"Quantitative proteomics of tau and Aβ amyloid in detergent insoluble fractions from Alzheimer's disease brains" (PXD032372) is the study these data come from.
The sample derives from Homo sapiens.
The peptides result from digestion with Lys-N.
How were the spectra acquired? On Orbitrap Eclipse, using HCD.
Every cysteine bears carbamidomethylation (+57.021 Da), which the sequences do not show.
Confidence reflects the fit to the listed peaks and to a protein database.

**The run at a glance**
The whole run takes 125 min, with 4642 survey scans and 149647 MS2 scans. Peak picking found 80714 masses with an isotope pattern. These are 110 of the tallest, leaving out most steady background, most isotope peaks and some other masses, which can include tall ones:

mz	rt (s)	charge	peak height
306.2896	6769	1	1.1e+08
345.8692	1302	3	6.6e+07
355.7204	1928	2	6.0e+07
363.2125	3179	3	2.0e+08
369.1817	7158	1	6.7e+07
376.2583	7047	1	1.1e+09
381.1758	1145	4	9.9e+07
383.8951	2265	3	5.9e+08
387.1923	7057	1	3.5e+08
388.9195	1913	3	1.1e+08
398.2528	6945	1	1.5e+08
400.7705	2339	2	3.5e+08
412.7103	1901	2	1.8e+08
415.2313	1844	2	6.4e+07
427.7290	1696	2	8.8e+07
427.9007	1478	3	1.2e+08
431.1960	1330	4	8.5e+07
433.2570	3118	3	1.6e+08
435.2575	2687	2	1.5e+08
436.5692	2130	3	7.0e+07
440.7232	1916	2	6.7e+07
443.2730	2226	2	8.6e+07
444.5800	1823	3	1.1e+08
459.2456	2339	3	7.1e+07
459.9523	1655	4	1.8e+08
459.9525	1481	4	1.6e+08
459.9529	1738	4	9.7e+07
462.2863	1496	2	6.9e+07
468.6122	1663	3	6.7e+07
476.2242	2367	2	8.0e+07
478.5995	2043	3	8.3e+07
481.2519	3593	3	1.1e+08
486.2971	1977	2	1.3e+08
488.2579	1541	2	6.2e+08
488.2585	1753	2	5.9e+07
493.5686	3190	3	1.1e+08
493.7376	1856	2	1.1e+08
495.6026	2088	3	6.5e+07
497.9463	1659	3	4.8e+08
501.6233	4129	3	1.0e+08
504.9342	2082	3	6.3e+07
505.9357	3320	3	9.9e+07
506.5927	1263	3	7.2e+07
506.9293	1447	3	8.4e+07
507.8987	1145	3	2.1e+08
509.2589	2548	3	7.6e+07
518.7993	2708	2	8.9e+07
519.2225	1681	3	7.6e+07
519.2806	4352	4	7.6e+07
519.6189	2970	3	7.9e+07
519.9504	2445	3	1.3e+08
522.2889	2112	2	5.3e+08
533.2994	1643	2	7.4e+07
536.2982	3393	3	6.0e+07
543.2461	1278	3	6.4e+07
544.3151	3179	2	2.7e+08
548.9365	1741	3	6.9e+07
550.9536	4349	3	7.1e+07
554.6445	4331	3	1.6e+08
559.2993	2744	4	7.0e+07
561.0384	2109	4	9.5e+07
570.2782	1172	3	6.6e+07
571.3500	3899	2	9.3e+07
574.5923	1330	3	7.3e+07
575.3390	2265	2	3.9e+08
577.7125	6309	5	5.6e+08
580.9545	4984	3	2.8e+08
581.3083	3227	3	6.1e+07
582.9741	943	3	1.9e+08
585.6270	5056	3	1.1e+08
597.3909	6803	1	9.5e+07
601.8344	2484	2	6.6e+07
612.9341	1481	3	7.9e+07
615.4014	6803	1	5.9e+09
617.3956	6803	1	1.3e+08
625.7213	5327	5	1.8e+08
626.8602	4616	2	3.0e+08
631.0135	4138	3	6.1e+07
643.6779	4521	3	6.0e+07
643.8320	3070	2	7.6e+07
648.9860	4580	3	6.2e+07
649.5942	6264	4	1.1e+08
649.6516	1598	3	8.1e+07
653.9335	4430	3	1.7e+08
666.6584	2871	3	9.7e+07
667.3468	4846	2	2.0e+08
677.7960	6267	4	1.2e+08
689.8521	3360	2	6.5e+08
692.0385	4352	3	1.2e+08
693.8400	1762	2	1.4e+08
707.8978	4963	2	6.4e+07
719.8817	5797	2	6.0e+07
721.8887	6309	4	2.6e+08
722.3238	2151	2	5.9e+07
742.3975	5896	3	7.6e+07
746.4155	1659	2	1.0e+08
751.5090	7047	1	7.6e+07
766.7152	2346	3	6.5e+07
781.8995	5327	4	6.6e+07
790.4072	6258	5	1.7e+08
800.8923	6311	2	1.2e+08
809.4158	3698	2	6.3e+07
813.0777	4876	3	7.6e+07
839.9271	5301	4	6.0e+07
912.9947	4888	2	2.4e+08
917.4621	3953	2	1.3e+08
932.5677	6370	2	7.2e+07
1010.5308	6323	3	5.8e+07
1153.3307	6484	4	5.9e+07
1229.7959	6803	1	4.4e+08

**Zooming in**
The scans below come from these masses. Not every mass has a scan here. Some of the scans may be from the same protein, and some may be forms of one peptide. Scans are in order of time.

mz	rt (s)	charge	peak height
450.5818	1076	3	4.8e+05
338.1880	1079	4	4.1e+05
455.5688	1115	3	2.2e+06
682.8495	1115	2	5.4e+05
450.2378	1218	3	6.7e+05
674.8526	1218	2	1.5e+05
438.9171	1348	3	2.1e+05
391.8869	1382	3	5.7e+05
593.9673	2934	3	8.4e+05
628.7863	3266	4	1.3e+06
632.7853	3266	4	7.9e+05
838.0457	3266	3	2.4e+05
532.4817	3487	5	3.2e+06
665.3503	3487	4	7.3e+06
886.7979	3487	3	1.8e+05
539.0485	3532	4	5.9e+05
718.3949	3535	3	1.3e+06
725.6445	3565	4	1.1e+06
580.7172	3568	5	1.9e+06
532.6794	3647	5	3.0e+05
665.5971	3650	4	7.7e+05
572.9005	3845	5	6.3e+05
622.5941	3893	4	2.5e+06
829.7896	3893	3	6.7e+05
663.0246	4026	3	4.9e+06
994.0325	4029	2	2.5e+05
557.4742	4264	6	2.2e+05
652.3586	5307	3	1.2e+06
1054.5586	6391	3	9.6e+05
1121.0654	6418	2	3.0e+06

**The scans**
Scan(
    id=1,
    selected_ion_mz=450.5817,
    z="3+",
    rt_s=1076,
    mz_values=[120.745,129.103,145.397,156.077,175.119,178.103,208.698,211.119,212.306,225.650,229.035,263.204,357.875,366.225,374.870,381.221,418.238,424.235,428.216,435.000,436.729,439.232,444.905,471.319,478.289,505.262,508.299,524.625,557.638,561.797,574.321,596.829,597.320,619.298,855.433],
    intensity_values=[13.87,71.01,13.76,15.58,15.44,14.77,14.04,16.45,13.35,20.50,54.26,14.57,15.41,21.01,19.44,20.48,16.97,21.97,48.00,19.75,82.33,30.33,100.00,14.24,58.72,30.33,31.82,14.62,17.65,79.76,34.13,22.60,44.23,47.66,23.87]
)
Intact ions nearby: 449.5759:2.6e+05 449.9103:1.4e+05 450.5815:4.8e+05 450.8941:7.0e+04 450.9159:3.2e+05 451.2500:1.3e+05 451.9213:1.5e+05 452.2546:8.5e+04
Matched peaks:
175.119 → y1
211.119 → b2-NH3
366.225 → b6^2+
374.870 → y9^3+
428.216 → y7-NH3^2+
436.729 → y7^2+
444.905 → precursor-NH3^3+
478.289 → b4
505.262 → y8^2+
508.299 → b9^2+
561.797 → y9^2+
619.298 → y5
855.433 → y7-NH3
Shortlist: {"ARLHPRAVNCR": "99%"}
Protein: Ubiquitin-ribosomal protein eL40 fusion protein (UBA52, P62987)

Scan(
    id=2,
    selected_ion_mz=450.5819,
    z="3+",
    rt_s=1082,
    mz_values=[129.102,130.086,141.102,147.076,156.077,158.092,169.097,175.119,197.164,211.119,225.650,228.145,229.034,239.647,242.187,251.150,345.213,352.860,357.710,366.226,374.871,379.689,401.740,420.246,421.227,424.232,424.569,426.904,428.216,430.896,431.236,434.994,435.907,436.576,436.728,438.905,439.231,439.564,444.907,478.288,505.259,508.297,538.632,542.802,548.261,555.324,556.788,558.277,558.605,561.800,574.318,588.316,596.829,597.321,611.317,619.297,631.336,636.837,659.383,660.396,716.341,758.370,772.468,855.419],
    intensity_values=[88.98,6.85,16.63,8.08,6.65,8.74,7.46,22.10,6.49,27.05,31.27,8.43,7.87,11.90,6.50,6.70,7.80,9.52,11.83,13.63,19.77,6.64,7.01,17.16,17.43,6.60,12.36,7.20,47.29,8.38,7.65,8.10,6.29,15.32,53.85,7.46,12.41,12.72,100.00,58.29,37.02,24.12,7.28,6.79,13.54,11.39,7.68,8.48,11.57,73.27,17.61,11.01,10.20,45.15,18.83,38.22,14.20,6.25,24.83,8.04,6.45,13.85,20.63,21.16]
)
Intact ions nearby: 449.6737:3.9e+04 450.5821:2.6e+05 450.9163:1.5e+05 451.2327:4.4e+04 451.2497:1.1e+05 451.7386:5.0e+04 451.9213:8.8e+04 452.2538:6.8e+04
The same precursor as scan 1 and at about the same time. Recurring here: that scan's b6^2+, b9^2+, y1, y5, y7^2+, y8^2+, y9^2+ and y9^3+.
Matched peaks:
158.092 → y1-NH3
175.119 → y1
211.119 → b2-NH3
228.145 → b2
239.647 → b4^2+
251.150 → int LH
357.710 → b6-NH3^2+
366.226 → b6^2+
374.871 → y9^3+
379.689 → y6-NH3^2+
401.740 → b7^2+
426.904 → y10^3+
428.216 → y7-NH3^2+
436.728 → y7^2+
444.907 → precursor-NH3^3+
478.288 → b4
505.259 → y8^2+
508.297 → b9^2+
548.261 → y4
561.800 → y9^2+
588.316 → b10^2+
619.297 → y5
631.336 → y10-NH3^2+
758.370 → y6-NH3
855.419 → y7-NH3
Shortlist: {"ARLHPRAVNCR": "99%"}
Protein: Ubiquitin-ribosomal protein eL40 fusion protein (UBA52, P62987)

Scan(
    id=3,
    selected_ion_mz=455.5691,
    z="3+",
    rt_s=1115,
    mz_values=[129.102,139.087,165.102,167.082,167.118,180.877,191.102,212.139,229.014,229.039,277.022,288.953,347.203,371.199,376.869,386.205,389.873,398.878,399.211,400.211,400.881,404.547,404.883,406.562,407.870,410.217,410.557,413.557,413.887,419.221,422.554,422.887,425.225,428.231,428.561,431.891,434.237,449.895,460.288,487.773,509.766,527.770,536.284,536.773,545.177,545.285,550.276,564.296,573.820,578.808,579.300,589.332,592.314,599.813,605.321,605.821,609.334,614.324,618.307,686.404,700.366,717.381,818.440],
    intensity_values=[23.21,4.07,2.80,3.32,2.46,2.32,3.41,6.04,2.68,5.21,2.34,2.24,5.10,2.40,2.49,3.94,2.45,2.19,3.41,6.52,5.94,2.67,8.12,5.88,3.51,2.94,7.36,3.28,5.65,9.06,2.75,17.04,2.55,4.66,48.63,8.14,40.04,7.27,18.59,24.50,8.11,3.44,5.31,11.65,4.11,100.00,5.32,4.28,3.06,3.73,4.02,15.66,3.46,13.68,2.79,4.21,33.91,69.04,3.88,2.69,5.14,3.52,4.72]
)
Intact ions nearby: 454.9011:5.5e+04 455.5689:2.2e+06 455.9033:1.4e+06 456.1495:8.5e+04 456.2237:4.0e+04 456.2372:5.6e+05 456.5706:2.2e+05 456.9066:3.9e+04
Matched peaks:
165.102 → y3-H2O^2+
191.102 → y2
212.139 → b2-CH4SO
347.203 → y3
434.237 → precursor-CH4SO^3+
449.895 → precursor-NH3^3+
460.288 → y4
487.773 → y8^2+
536.284 → y9-H2O^2+
536.773 → y9-NH3^2+
545.285 → y9^2+
589.332 → y5
609.334 → y10^2+
700.366 → y6-NH3
717.381 → y6
818.440 → y7
Shortlist: {"M[Oxidation]KDRTQELRTA": "99%"}
Protein: Syntaxin-1A (STX1A, Q16623)

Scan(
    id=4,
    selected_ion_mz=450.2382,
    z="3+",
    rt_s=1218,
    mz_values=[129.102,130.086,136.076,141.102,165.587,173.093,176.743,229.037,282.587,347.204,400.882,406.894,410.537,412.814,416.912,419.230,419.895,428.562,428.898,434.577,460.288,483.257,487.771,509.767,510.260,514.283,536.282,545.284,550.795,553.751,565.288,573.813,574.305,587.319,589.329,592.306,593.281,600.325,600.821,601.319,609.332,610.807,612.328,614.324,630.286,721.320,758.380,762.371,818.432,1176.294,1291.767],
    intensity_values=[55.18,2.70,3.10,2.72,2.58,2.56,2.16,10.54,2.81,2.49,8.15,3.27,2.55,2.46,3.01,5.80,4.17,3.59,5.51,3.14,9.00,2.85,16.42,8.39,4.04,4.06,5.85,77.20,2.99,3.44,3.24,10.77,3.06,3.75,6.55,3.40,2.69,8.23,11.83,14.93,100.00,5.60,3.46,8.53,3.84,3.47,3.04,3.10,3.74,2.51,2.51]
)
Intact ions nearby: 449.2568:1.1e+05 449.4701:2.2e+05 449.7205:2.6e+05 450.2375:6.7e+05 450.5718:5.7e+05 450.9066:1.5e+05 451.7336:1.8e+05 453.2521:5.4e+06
Compared with scan 3, the neutral mass is about 15.99 Da lighter. Recurring here: that scan's y3, y4, y5, y7, y8^2+, y9^2+ and y10^2+.
Matched peaks:
173.093 → y2-H2O
347.204 → y3
460.288 → y4
487.771 → y8^2+
536.282 → y9-H2O^2+
545.284 → y9^2+
589.329 → y5
600.325 → y10-H2O^2+
600.821 → y10-NH3^2+
601.319 → y10-NH3^2+ M+1
609.332 → y10^2+
818.432 → y7
Shortlist: {"MKDRTQELRTA": "99%"}
Protein: Syntaxin-1A (STX1A, Q16623)

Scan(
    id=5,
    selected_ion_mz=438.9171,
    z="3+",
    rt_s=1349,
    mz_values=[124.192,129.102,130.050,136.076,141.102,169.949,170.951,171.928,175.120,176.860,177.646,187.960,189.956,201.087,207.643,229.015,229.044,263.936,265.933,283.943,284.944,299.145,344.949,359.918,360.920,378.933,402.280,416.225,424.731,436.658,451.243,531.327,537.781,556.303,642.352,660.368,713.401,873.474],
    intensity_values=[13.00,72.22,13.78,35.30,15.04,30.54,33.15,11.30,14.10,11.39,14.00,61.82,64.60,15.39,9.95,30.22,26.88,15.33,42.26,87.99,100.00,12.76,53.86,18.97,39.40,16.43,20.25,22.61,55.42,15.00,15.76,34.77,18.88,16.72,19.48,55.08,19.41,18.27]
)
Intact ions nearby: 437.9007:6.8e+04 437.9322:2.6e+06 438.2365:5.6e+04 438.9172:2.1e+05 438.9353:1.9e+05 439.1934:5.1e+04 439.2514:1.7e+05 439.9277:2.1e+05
Matched peaks:
175.120 → y1
402.280 → y3
531.327 → y4
556.303 → b5
642.352 → y5-H2O
660.368 → y5
873.474 → y7
Shortlist: {"KIAENVEEVKR": "99%"}
Protein: Syntaxin-1A (STX1A, Q16623)

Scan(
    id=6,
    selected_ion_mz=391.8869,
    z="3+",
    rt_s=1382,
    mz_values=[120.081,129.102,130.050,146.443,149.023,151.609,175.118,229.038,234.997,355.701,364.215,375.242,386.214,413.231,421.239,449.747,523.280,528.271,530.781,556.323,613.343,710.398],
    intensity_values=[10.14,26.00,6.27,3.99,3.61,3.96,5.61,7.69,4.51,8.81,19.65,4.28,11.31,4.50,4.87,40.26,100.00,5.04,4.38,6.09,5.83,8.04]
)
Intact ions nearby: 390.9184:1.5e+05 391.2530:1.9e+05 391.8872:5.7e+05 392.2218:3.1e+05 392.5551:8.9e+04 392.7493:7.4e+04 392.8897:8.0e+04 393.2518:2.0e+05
Matched peaks:
120.081 → imm F
175.118 → y1
355.701 → y6-NH3^2+
364.215 → y6^2+
386.214 → precursor-NH3^3+
421.239 → y7^2+
449.747 → y8^2+
523.280 → y9^2+
556.323 → y4-NH3
613.343 → y5-NH3
710.398 → y6-NH3
Shortlist: {"KFGNPGERLR": "98%"}
Protein: Probable ATP-dependent RNA helicase DDX17 (DDX17, Q92841)

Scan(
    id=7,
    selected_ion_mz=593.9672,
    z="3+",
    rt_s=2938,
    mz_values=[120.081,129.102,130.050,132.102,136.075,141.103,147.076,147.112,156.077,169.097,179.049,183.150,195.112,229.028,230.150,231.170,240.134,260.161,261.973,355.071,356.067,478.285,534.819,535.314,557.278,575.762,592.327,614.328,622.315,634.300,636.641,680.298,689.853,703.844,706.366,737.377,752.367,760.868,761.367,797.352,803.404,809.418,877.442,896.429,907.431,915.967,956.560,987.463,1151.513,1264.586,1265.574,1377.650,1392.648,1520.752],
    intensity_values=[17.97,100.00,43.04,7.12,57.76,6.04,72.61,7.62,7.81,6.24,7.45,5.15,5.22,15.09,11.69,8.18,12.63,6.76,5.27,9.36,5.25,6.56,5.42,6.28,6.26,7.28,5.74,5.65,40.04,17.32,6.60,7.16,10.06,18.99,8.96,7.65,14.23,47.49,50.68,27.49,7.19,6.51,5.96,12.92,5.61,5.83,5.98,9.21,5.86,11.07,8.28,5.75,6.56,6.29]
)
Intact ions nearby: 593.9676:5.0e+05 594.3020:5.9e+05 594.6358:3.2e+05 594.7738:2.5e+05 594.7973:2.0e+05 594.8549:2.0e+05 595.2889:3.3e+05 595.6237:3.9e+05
Matched peaks:
120.081 → b2-H2O^2+
130.050 → y1-NH3
136.075 → imm Y
147.076 → y1
240.134 → b2-NH3
260.161 → y2
622.315 → b11^2+
703.844 → b12^2+
752.367 → b13-NH3^2+
760.868 → b13^2+
761.367 → b13^2+ M+1
809.418 → b7-H2O
1264.586 → y11-NH3
1392.648 → y12-H2O
1520.752 → b13
Shortlist: {"KQLEDGRTLSDYNIQ": "90%"}
Protein: Ubiquitin-ribosomal protein eL40 fusion protein (UBA52, P62987) (or a close relative)

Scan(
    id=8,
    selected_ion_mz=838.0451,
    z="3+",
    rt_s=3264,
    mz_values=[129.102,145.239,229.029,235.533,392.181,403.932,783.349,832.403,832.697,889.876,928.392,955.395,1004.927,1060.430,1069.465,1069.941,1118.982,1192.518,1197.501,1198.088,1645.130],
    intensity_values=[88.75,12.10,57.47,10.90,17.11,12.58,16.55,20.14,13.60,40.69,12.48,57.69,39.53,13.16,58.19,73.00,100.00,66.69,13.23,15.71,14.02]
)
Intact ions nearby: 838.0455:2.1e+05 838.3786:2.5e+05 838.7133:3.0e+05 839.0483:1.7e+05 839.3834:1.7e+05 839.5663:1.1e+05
Matched peaks:
392.181 → y5^2+
783.349 → y5
889.876 → y14^2+
955.395 → y15^2+
1004.927 → y16^2+
1118.982 → y18^2+
1192.518 → y19^2+
1197.501 → y9-NH3
Shortlist: {"KFVEVMSEYNATQSDYRERC": "90%"}
Protein: Syntaxin-1A (STX1A, Q16623)

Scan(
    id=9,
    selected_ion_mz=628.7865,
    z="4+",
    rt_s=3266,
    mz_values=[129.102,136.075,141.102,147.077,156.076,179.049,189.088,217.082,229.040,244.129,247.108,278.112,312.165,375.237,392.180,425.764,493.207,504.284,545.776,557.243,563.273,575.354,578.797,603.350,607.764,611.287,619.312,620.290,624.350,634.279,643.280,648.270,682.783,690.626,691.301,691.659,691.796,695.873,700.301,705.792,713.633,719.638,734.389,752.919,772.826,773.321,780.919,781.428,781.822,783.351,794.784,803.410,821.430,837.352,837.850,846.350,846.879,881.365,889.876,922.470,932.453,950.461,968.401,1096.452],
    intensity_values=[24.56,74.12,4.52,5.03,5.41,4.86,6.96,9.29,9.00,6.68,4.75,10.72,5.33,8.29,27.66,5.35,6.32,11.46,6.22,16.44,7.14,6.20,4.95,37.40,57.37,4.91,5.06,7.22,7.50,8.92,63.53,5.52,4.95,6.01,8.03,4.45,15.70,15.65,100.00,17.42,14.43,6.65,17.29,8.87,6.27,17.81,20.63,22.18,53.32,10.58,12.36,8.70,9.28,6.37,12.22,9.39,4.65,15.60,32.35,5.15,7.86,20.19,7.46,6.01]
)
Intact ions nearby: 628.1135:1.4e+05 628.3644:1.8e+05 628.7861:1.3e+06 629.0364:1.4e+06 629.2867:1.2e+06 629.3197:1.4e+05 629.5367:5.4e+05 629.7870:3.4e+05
Same neutral mass as scan 8, at another charge and at about the same time. Recurring here: scan 8's y5, y5^2+ and y14^2+.
Matched peaks:
136.075 → imm Y
179.049 → y1
189.088 → int SE-CO
217.082 → int SE
244.129 → b4-NH3^2+
278.112 → int YN
375.237 → b3
392.180 → y5^2+
493.207 → y7^2+
504.284 → b4
557.243 → y8^2+
575.354 → a5
603.350 → b5
607.764 → y9^2+
620.290 → y4
634.279 → y10-H2O^2+
643.280 → y10^2+
691.301 → y11-H2O^2+
691.796 → y11-NH3^2+
700.301 → y11^2+
734.389 → b6
772.826 → y12-H2O^2+
773.321 → y12-NH3^2+
781.822 → y12^2+
783.351 → y5
803.410 → b7-H2O
821.430 → b7
837.352 → y13-H2O^2+
837.850 → y13-NH3^2+
846.350 → y13^2+
881.365 → y6-NH3
889.876 → y14^2+
922.470 → a8
932.453 → b8-H2O
950.461 → b8
968.401 → y7-NH3
1096.452 → y8-NH3
Shortlist: {"KFVEVMSEYNATQSDYRERC": "99%"}
Protein: Syntaxin-1A (STX1A, Q16623)

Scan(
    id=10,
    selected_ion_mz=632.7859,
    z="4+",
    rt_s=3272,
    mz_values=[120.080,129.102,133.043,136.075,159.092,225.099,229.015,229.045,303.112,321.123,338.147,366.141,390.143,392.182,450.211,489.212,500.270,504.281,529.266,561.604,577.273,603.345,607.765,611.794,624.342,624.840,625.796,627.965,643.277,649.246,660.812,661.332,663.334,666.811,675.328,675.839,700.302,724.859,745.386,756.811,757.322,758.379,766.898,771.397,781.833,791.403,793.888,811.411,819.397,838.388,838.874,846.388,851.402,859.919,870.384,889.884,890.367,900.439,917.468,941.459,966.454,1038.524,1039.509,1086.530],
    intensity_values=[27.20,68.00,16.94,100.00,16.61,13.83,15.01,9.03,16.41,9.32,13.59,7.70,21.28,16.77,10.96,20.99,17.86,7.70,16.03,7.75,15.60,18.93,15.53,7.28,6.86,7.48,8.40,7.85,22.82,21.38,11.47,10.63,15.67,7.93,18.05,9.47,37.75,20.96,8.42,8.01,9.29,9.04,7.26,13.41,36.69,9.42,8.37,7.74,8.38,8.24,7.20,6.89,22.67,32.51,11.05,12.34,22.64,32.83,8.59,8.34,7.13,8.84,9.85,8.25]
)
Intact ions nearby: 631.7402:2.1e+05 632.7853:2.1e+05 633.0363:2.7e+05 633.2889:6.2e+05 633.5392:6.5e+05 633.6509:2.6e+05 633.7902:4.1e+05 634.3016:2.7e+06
Relative to scan 9, this peptide measures about 16.00 Da heavier. Recurring here: that scan's b4, b5, y5^2+, y9^2+, y10^2+, y11^2+, y12^2+ and y14^2+. Moved by the same mass: scan 9's b8 to 966.454.
Matched peaks:
120.080 → imm F
133.043 → imm C(cam)
136.075 → imm Y
392.182 → y5^2+
504.281 → b4
603.345 → b5
607.765 → y9^2+
643.277 → y10^2+
700.302 → y11^2+
781.833 → y12^2+
819.397 → b7-H2O
889.884 → y14^2+
966.454 → b8
Shortlist: {"KFVEVM[Oxidation]SEYNATQSDYRERC": "90%"}
Protein: Syntaxin-1A (STX1A, Q16623)

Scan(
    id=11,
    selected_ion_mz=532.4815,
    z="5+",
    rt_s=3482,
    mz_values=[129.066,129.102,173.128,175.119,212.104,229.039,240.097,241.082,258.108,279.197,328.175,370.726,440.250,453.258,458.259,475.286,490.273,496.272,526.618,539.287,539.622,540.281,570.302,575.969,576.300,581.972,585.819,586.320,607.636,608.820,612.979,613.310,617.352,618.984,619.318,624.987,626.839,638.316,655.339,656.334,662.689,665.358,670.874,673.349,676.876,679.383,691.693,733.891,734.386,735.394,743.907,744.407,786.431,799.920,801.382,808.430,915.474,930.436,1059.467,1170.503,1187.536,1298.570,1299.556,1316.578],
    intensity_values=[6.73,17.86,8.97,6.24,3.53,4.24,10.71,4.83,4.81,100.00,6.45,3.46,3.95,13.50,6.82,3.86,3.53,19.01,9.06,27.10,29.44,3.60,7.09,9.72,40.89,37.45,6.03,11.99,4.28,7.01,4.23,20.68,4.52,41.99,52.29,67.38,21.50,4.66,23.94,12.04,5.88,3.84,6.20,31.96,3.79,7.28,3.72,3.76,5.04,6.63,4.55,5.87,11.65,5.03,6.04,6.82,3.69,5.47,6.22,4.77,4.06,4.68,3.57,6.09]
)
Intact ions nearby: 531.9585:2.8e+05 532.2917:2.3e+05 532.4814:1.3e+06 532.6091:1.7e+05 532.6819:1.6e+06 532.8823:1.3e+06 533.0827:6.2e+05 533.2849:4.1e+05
Matched peaks:
175.119 → y1
240.097 → int EQ-H2O
258.108 → int EQ
279.197 → y4^2+
328.175 → b6-H2O^2+
440.250 → b4-H2O
453.258 → y12^3+
458.259 → b4
496.272 → y13^3+
539.287 → y14^3+
539.622 → y14^3+ M+1
581.972 → y15^3+
585.819 → y10-NH3^2+
586.320 → b5
624.987 → y16^3+
655.339 → b6-H2O
662.689 → y17^3+
670.874 → y12-NH3^2+
673.349 → b6
679.383 → y12^2+
691.693 → y18^3+
734.386 → y19^3+
735.394 → y13-NH3^2+
743.907 → y13^2+
744.407 → y13^2+ M+1
786.431 → b7
799.920 → y14-NH3^2+
808.430 → y14^2+
915.474 → b8
Shortlist: {"KSIEQSIEQEEGLNRSSADLRIR": "90%"}
Protein: Syntaxin-1A (STX1A, Q16623)

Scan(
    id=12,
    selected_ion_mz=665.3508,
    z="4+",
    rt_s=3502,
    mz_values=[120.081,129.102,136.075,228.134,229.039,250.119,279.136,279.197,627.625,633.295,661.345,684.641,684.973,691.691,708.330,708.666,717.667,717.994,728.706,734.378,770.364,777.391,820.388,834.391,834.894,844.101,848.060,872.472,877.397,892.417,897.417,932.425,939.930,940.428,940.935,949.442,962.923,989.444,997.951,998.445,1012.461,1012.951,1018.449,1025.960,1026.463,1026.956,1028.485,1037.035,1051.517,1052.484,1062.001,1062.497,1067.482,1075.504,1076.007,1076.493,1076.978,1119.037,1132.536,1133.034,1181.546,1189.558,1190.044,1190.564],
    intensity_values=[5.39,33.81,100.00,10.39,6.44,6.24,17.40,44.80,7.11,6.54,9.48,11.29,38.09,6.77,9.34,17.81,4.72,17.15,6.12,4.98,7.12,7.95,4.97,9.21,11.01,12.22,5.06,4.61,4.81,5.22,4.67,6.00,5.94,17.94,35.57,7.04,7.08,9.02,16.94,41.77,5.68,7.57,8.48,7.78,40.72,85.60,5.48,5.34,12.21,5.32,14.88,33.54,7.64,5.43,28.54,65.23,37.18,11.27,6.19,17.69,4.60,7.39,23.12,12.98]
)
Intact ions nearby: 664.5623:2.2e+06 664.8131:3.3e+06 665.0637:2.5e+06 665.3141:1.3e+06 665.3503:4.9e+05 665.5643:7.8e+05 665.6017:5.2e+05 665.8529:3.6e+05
Same neutral mass as scan 11, at another charge and at about the same time. Recurring here: that scan's y4^2+, y18^3+ and y19^3+.
Matched peaks:
279.197 → y4^2+
691.691 → y18^3+
734.378 → y19^3+
777.391 → y20^3+
844.101 → y22^3+
1037.035 → y18^2+
Shortlist: {"KSIEQSIEQEEGLNRSSADLRIR": "90%"}
Protein: Syntaxin-1A (STX1A, Q16623)

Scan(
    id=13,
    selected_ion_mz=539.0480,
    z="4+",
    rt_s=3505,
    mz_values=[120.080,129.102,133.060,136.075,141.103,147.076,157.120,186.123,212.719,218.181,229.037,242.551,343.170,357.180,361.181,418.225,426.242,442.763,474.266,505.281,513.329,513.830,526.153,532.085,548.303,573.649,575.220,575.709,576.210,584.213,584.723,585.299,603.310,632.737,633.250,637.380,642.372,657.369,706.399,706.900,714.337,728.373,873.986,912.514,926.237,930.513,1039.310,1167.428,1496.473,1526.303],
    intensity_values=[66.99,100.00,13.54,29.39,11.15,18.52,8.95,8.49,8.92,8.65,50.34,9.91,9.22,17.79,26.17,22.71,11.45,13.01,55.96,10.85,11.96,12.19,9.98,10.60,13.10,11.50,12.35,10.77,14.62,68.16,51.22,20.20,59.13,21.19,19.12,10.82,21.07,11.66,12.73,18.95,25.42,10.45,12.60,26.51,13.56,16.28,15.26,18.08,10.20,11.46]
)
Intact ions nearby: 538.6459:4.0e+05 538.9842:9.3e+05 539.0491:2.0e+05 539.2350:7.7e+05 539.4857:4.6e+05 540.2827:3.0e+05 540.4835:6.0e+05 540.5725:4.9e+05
Matched peaks:
120.080 → imm F
147.076 → y2
505.281 → b9^2+
706.399 → y13^2+
706.900 → y13^2+ M+1
873.986 → b15^2+
912.514 → b8
930.513 → b16^2+
Shortlist: {"KIQDKEGIPPDQQRLIFAG": "90%"}
Protein: Ubiquitin-ribosomal protein eL40 fusion protein (UBA52, P62987) (or a close relative)

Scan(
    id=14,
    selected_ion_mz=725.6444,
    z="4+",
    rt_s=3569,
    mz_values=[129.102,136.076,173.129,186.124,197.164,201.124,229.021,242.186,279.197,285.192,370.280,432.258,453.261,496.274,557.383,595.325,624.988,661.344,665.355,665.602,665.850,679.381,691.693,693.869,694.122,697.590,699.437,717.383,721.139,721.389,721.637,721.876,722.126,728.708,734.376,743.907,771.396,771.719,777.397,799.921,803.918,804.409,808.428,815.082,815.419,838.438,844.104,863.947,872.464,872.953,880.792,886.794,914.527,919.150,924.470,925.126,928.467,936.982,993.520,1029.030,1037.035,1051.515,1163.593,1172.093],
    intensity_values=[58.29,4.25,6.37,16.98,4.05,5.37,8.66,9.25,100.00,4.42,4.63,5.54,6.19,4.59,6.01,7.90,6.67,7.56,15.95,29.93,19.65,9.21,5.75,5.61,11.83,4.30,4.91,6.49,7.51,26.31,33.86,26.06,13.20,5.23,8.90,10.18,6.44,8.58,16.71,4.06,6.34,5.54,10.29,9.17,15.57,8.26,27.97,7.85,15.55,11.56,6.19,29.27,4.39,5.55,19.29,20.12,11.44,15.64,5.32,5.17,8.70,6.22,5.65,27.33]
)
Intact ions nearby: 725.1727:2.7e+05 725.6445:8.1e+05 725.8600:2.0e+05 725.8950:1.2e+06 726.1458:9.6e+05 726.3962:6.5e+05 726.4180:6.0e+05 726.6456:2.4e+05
Compared with scan 12, this peptide measures about 241.17 Da heavier. Shared peaks include that scan's y4^2+, y18^2+, y18^3+, y19^3+, y20^3+ and y22^3+.
Matched peaks:
173.129 → int SI-CO
201.124 → int SI
242.186 → b2
279.197 → y4^2+
370.280 → b3
453.261 → y12^3+
496.274 → y13^3+
557.383 → y4
624.988 → y16^3+
679.381 → y12^2+
691.693 → y18^3+
699.437 → b6
721.139 → precursor-H2O^4+
721.389 → precursor-NH3^4+
721.637 → precursor-NH3^4+ M+1
734.376 → y19^3+
743.907 → y13^2+
777.397 → y20^3+
799.921 → y14-NH3^2+
808.428 → y14^2+
815.082 → y21^3+
815.419 → y21^3+ M+1
844.104 → y22^3+
863.947 → y15-NH3^2+
872.464 → y15^2+
886.794 → y23^3+
914.527 → b8
928.467 → y16-NH3^2+
936.982 → y16^2+
993.520 → y17^2+
1037.035 → y18^2+
1163.593 → b21-NH3^2+
1172.093 → b21^2+
Shortlist: {"KLKSIEQSIEQEEGLNRSSADLRIR": "99%"}
Protein: Syntaxin-1A (STX1A, Q16623)

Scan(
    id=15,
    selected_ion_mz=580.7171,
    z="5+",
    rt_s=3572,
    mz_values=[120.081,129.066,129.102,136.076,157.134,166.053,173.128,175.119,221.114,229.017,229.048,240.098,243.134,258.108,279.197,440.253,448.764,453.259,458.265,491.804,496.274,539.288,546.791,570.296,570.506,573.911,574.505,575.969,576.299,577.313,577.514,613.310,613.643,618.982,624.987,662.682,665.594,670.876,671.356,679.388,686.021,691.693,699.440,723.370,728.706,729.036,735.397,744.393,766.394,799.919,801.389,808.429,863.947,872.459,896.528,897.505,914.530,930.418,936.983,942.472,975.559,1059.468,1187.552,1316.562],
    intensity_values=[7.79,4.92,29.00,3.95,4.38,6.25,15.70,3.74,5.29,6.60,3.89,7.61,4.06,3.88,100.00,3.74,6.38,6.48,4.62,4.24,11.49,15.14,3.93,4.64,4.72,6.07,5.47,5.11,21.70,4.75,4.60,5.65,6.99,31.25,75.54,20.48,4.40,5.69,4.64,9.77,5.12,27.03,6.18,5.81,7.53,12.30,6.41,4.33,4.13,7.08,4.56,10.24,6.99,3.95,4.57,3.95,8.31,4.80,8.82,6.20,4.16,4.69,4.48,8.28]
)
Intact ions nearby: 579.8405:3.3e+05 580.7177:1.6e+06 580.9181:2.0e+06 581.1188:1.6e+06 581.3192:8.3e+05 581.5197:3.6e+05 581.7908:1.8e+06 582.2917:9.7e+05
Same neutral mass as scan 14, in a different charge state and at about the same time. The peaks in common include scan 14's y12^2+, y12^3+, y13^3+, y14^2+, y15^2+, y16^2+, y16^3+ and y18^3+.
Matched peaks:
175.119 → y1
240.098 → int EQ-H2O
243.134 → int IE
258.108 → int EQ
279.197 → y4^2+
448.764 → b8-H2O^2+
453.259 → y12^3+
496.274 → y13^3+
539.288 → y14^3+
577.313 → precursor-NH3^5+
577.514 → precursor-NH3^5+ M+1
624.987 → y16^3+
662.682 → y17^3+
670.876 → y12-NH3^2+
679.388 → y12^2+
691.693 → y18^3+
699.440 → b6
735.397 → y13-NH3^2+
799.919 → y14-NH3^2+
808.429 → y14^2+
863.947 → y15-NH3^2+
872.459 → y15^2+
896.528 → b8-H2O
897.505 → b8-NH3
914.530 → b8
936.983 → y16^2+
Shortlist: {"KLKSIEQSIEQEEGLNRSSADLRIR": "90%"}
Protein: Syntaxin-1A (STX1A, Q16623)

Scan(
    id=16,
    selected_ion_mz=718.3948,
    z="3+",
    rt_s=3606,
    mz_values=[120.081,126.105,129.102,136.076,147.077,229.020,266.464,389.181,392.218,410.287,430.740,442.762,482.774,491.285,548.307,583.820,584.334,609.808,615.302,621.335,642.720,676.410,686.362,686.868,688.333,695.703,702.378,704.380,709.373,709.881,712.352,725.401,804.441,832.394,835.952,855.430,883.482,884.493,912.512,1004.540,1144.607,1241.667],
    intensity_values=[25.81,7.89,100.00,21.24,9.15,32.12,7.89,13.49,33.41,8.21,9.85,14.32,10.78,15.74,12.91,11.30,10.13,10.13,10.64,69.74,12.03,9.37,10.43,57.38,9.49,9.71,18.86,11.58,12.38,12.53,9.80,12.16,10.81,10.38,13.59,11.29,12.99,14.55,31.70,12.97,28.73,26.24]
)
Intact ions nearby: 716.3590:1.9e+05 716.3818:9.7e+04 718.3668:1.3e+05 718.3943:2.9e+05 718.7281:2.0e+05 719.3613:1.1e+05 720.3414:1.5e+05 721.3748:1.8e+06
Matched peaks:
120.081 → imm F
147.077 → y2
621.335 → y11^2+
676.410 → y6
912.512 → b8
1004.540 → y18-NH3^2+
1144.607 → y10
1241.667 → y11
Shortlist: {"KIQDKEGIPPDQQRLIFAG": "60%"}
Protein: Ubiquitin-ribosomal protein eL40 fusion protein (UBA52, P62987) (or a close relative), if the peptide is right

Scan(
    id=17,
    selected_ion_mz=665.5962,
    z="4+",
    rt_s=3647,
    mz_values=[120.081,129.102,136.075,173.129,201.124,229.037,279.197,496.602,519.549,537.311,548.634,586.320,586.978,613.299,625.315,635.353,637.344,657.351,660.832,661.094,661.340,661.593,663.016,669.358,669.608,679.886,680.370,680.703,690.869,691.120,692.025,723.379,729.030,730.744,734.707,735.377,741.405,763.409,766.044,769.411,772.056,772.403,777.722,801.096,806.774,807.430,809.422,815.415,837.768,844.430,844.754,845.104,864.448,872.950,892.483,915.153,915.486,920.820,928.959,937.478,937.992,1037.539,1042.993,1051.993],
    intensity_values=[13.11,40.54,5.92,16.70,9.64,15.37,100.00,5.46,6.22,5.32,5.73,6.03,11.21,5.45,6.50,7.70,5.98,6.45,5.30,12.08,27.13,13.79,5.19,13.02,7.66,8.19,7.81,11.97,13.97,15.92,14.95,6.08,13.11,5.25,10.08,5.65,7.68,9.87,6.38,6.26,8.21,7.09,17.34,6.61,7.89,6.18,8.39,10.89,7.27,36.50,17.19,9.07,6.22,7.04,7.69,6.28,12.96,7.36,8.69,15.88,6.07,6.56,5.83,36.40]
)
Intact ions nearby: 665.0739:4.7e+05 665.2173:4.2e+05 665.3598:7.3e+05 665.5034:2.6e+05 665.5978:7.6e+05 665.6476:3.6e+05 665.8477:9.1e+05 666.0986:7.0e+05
Relative to scan 12, the neutral mass is about 0.98 Da heavier. Recurring here: scan 12's y4^2+. Moved by the same mass, divided by the ion's charge: scan 12's y18^2+ to 1037.539, y18^3+ to 692.025, y19^3+ to 734.707, y20^3+ to 777.722, y22^3+ to 844.430.
Matched peaks:
173.129 → int SI-CO
201.124 → int SI
279.197 → y4^2+
496.602 → y13^3+
537.311 → y9^2+
586.320 → b5
625.315 → y16^3+
661.094 → precursor-H2O^4+
661.340 → precursor-NH3^4+
661.593 → precursor-NH3^4+ M+1
663.016 → y17^3+
679.886 → y12^2+
692.025 → y18^3+
734.707 → y19^3+
769.411 → b7-NH3
777.722 → y20^3+
815.415 → y21^3+
844.430 → y22^3+
864.448 → y15-NH3^2+
872.950 → y15^2+
915.486 → b8
928.959 → y16-NH3^2+
937.478 → y16^2+
1037.539 → y18^2+
1042.993 → b19-H2O^2+
1051.993 → b19^2+
Shortlist: {"KSIEQSIEQEEGLN[Deamidated]RSSADLRIR": "95%"}
Protein: Syntaxin-1A (STX1A, Q16623)

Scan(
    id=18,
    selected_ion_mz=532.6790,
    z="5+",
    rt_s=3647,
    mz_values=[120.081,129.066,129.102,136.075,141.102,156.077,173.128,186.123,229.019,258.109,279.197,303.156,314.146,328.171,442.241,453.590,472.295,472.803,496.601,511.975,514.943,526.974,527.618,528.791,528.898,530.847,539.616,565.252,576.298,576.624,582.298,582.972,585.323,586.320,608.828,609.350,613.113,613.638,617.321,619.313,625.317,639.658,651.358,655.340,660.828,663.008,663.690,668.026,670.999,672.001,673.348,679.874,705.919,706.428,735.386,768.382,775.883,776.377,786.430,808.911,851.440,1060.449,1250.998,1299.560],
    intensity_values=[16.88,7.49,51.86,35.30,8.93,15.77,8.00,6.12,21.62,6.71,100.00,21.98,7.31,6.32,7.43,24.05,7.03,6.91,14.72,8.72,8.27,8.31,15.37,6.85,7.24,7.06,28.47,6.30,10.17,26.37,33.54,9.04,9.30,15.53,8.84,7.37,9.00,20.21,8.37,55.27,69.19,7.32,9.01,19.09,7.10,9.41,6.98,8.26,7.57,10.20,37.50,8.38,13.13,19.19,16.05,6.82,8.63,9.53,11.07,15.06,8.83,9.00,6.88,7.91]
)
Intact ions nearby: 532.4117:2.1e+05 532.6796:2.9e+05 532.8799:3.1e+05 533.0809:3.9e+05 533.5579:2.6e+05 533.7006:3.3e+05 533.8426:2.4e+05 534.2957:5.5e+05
The same neutral mass as scan 17, in a different charge state and at about the same time. Shared peaks include scan 17's b5, y4^2+, y12^2+, y13^3+, y16^3+ and y17^3+.
Matched peaks:
258.109 → int EQ
279.197 → y4^2+
328.171 → b6-H2O^2+
442.241 → int GLN[Deamidated]R
453.590 → y12^3+
496.601 → y13^3+
528.791 → y9-NH3^2+
539.616 → y14^3+
582.298 → y15^3+
586.320 → b5
625.317 → y16^3+
651.358 → y11^2+
655.340 → b6-H2O
663.008 → y17^3+
673.348 → b6
679.874 → y12^2+
735.386 → y13-H2O^2+
786.430 → b7
808.911 → y14^2+
Shortlist: {"KSIEQSIEQEEGLN[Deamidated]RSSADLRIR": "80%"}
Protein: Syntaxin-1A (STX1A, Q16623), if the peptide is right

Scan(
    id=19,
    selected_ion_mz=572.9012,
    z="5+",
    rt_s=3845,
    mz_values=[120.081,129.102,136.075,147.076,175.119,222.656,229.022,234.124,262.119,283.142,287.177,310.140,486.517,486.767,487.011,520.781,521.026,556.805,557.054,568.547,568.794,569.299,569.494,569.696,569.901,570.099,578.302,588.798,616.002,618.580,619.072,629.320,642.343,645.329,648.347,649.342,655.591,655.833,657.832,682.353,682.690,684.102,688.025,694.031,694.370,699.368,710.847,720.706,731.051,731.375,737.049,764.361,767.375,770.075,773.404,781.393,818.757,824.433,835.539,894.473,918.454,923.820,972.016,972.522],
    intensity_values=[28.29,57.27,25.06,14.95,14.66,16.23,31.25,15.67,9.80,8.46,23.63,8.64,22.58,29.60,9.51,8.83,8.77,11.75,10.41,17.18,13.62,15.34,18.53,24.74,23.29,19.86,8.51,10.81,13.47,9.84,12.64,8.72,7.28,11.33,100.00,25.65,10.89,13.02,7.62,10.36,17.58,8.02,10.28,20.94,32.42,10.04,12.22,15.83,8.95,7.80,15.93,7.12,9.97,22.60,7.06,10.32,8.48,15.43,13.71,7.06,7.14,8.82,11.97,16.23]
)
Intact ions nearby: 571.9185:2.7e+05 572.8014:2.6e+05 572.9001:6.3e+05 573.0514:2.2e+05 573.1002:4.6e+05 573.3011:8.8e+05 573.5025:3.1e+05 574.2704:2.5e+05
Matched peaks:
120.081 → imm F
136.075 → imm Y
175.119 → y1
222.656 → y3^2+
287.177 → y4^2+
569.299 → precursor-H2O^5+
569.494 → precursor-NH3^5+
569.696 → precursor-NH3^5+ M+1
569.901 → precursor-NH3^5+ M+2
570.099 → precursor-NH3^5+ M+3
588.798 → y9^2+
616.002 → y15^3+
648.347 → y16^3+
657.832 → b11^2+
694.031 → y17^3+
694.370 → y17^3+ M+1
737.049 → y18^3+
764.361 → b6-NH3
770.075 → y19^3+
781.393 → b6
824.433 → y20^3+
918.454 → b7
972.016 → y16^2+
972.522 → y16^2+ M+1
Shortlist: {"KNFYVEHPEVARLTPYEVDELRR": "99%"}
Protein: Probable ATP-dependent RNA helicase DDX17 (DDX17, Q92841)

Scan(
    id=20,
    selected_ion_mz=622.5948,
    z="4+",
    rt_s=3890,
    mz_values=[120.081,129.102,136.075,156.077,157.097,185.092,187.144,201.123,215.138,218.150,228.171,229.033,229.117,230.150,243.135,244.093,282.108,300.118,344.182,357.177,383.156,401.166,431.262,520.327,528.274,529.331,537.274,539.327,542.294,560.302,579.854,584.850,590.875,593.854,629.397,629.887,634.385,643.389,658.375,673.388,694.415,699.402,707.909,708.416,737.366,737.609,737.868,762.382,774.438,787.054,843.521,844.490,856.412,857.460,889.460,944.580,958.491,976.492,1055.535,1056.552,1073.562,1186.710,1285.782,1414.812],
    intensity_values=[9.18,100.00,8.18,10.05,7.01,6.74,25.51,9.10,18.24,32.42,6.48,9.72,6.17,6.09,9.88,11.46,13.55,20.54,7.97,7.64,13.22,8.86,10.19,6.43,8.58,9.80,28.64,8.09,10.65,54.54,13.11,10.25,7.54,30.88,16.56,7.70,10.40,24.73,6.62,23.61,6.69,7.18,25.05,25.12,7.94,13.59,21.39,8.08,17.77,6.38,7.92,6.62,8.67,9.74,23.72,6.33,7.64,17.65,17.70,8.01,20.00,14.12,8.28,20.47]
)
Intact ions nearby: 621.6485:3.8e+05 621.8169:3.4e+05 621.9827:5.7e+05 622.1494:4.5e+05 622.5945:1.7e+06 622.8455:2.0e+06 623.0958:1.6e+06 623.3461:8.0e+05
Matched peaks:
157.097 → int PS-CO
185.092 → int PS
187.144 → int TL-CO
201.123 → y2-NH3
215.138 → int TL
218.150 → y2
228.171 → int VK
229.117 → int EV
230.150 → b2
243.135 → int LE
244.093 → int EN
282.108 → int PSD-H2O
300.118 → int PSD
344.182 → int TLE
357.177 → int IEN
401.166 → int PSDT
431.262 → y4
520.327 → b10-H2O^2+
528.274 → y10-H2O^2+
529.331 → b10^2+
537.274 → y10^2+
542.294 → y5-H2O
560.302 → y5
584.850 → b11-H2O^2+
593.854 → b11^2+
629.397 → b6
634.385 → b12-H2O^2+
643.389 → b12^2+
673.388 → y6
699.402 → b13-NH3^2+
707.909 → b13^2+
708.416 → b13^2+ M+1
774.438 → y7
843.521 → b8
857.460 → b16^2+
889.460 → y8
944.580 → b9
958.491 → y9-H2O
976.492 → y9
1055.535 → y10-H2O
1073.562 → y10
1186.710 → b11
1285.782 → b12
1414.812 → b13
Shortlist: {"KTLTGKTITLEVEPSDTIENVKA": "99%"}
Protein: Ubiquitin-ribosomal protein eL40 fusion protein (UBA52, P62987) (or a close relative)

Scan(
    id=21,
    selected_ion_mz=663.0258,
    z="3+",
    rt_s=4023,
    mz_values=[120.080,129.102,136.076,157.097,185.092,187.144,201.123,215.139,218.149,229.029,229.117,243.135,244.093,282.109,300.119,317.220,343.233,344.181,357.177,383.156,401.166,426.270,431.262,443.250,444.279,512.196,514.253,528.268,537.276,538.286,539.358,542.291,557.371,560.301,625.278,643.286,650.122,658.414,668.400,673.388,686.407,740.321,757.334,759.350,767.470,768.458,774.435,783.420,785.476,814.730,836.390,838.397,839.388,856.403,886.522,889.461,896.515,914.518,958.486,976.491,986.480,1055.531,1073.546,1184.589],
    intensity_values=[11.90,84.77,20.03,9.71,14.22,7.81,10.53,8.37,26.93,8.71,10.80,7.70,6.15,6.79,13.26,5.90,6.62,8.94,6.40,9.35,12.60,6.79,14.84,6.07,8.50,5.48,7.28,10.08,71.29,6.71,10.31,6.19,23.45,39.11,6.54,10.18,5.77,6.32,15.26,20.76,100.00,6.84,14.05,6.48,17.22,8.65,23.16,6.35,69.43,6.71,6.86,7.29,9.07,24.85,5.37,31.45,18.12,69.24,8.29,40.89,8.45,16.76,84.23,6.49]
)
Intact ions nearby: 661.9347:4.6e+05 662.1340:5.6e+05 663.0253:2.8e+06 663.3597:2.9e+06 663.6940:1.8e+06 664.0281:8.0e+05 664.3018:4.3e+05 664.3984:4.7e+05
Compared with scan 20, this peptide measures about 500.29 Da lighter. The peaks in common include that scan's y4, y5, y6, y7, y8, y9, y10 and y10^2+. Shifted by that mass: scan 20's b8 to 343.233 (b3 here), b9 to 444.279 (b4 here), b11 to 686.407 (b6 here), b12 to 785.476 (b7 here), b13 to 914.518 (b8 here).
Matched peaks:
157.097 → int PS-CO
185.092 → int PS
187.144 → int TI-CO
201.123 → y2-NH3
215.139 → int TI
218.149 → y2
229.117 → int EV
243.135 → int LE
244.093 → int EN
282.109 → int PSD-H2O
300.119 → int PSD
317.220 → y3
343.233 → b3
344.181 → int TLE
357.177 → int IEN
401.166 → int PSDT
426.270 → b4-H2O
431.262 → y4
443.250 → int TLEV
444.279 → b4
514.253 → int PSDTI
528.268 → y10-H2O^2+
537.276 → y10^2+
539.358 → b5-H2O
542.291 → y5-H2O
557.371 → b5
560.301 → y5
658.414 → a6
668.400 → b6-H2O
673.388 → y6
686.407 → b6
767.470 → b7-H2O
774.435 → y7
785.476 → b7
886.522 → a8
889.461 → y8
896.515 → b8-H2O
914.518 → b8
958.486 → y9-H2O
976.491 → y9
1055.531 → y10-H2O
1073.546 → y10
Shortlist: {"KTITLEVEPSDTIENVKA": "99%"}
Protein: Ubiquitin-ribosomal protein eL40 fusion protein (UBA52, P62987) (or a close relative)

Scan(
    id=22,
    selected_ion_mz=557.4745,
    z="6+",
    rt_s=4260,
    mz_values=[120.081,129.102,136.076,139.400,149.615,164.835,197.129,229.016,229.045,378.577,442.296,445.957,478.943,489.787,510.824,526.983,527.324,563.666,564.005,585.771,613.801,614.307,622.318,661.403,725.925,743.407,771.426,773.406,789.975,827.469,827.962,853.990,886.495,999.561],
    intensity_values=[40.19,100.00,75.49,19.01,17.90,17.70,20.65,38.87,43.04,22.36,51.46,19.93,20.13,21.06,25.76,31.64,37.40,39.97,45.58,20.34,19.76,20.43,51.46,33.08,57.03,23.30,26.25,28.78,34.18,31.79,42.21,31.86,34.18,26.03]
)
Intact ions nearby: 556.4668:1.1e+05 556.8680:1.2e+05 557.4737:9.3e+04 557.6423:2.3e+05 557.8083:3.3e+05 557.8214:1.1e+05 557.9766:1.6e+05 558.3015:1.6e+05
Matched peaks:
120.081 → b2-H2O^2+
136.076 → imm Y
378.577 → y10^3+
442.296 → y8^2+
510.824 → y9^2+
526.983 → y14^3+
613.801 → b11-NH3^2+
614.307 → b5
622.318 → b11^2+
661.403 → y12^2+
725.925 → y13^2+
789.975 → y14^2+
853.990 → y15^2+
Shortlist: {"KQLEDGRTLSDYNIQKESTLHLVLRLRGG": "90%"}
Protein: Ubiquitin-ribosomal protein eL40 fusion protein (UBA52, P62987) (or a close relative)

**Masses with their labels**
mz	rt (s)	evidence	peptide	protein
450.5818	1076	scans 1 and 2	ARLHPRAVNCR	UBA52
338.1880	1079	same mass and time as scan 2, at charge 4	ARLHPRAVNCR	UBA52
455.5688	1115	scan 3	M[Oxidation]KDRTQELRTA	STX1A
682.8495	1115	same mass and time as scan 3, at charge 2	M[Oxidation]KDRTQELRTA	STX1A
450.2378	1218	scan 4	MKDRTQELRTA	STX1A
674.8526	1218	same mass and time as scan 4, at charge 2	MKDRTQELRTA	STX1A
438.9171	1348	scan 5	KIAENVEEVKR	STX1A
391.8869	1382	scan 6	KFGNPGERLR	DDX17
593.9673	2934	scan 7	KQLEDGRTLSDYNIQ	UBA52 (or a close relative)
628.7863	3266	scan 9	KFVEVMSEYNATQSDYRERC	STX1A
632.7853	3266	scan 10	KFVEVM[Oxidation]SEYNATQSDYRERC	STX1A
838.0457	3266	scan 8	KFVEVMSEYNATQSDYRERC	STX1A
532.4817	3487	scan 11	KSIEQSIEQEEGLNRSSADLRIR	STX1A
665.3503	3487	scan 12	KSIEQSIEQEEGLNRSSADLRIR	STX1A
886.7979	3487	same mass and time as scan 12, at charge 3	KSIEQSIEQEEGLNRSSADLRIR	STX1A
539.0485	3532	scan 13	KIQDKEGIPPDQQRLIFAG	UBA52 (or a close relative)
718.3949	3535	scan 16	KIQDKEGIPPDQQRLIFAG (uncertain)	UBA52 (or a close relative), if the peptide is right
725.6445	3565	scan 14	KLKSIEQSIEQEEGLNRSSADLRIR	STX1A
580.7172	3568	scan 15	KLKSIEQSIEQEEGLNRSSADLRIR	STX1A
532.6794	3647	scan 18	KSIEQSIEQEEGLN[Deamidated]RSSADLRIR (uncertain)	STX1A, if the peptide is right
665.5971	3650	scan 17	KSIEQSIEQEEGLN[Deamidated]RSSADLRIR	STX1A
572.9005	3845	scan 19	KNFYVEHPEVARLTPYEVDELRR	DDX17
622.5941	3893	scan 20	KTLTGKTITLEVEPSDTIENVKA	UBA52 (or a close relative)
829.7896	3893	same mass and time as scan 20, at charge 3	KTLTGKTITLEVEPSDTIENVKA	UBA52 (or a close relative)
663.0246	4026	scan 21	KTITLEVEPSDTIENVKA	UBA52 (or a close relative)
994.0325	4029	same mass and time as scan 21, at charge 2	KTITLEVEPSDTIENVKA	UBA52 (or a close relative)
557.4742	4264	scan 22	KQLEDGRTLSDYNIQKESTLHLVLRLRGG	UBA52 (or a close relative)
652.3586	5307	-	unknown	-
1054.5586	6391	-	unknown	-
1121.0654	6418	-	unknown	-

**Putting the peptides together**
- Scans 1, 2, 7, 13, 20, 21 and 22: 6 peptides of Ubiquitin-ribosomal protein eL40 fusion protein (UBA52, P62987). These scans cover residues 6-76 and 101-111 of its 128 residues. 5 of the peptides could also come from a close relative. Scan 16 may belong here too.
- Scans 3, 4, 5, 8, 9, 10, 11, 12, 14, 15 and 17: 5 peptides of Syntaxin-1A (STX1A, Q16623). These scans cover residues 1-11, 46-56, 92-116 and 126-145 of its 288 residues. Scan 18 may belong here too.
- Scans 6 and 19: 2 peptides of Probable ATP-dependent RNA helicase DDX17 (DDX17, Q92841). These scans cover residues 109-118 and 132-154 of its 729 residues.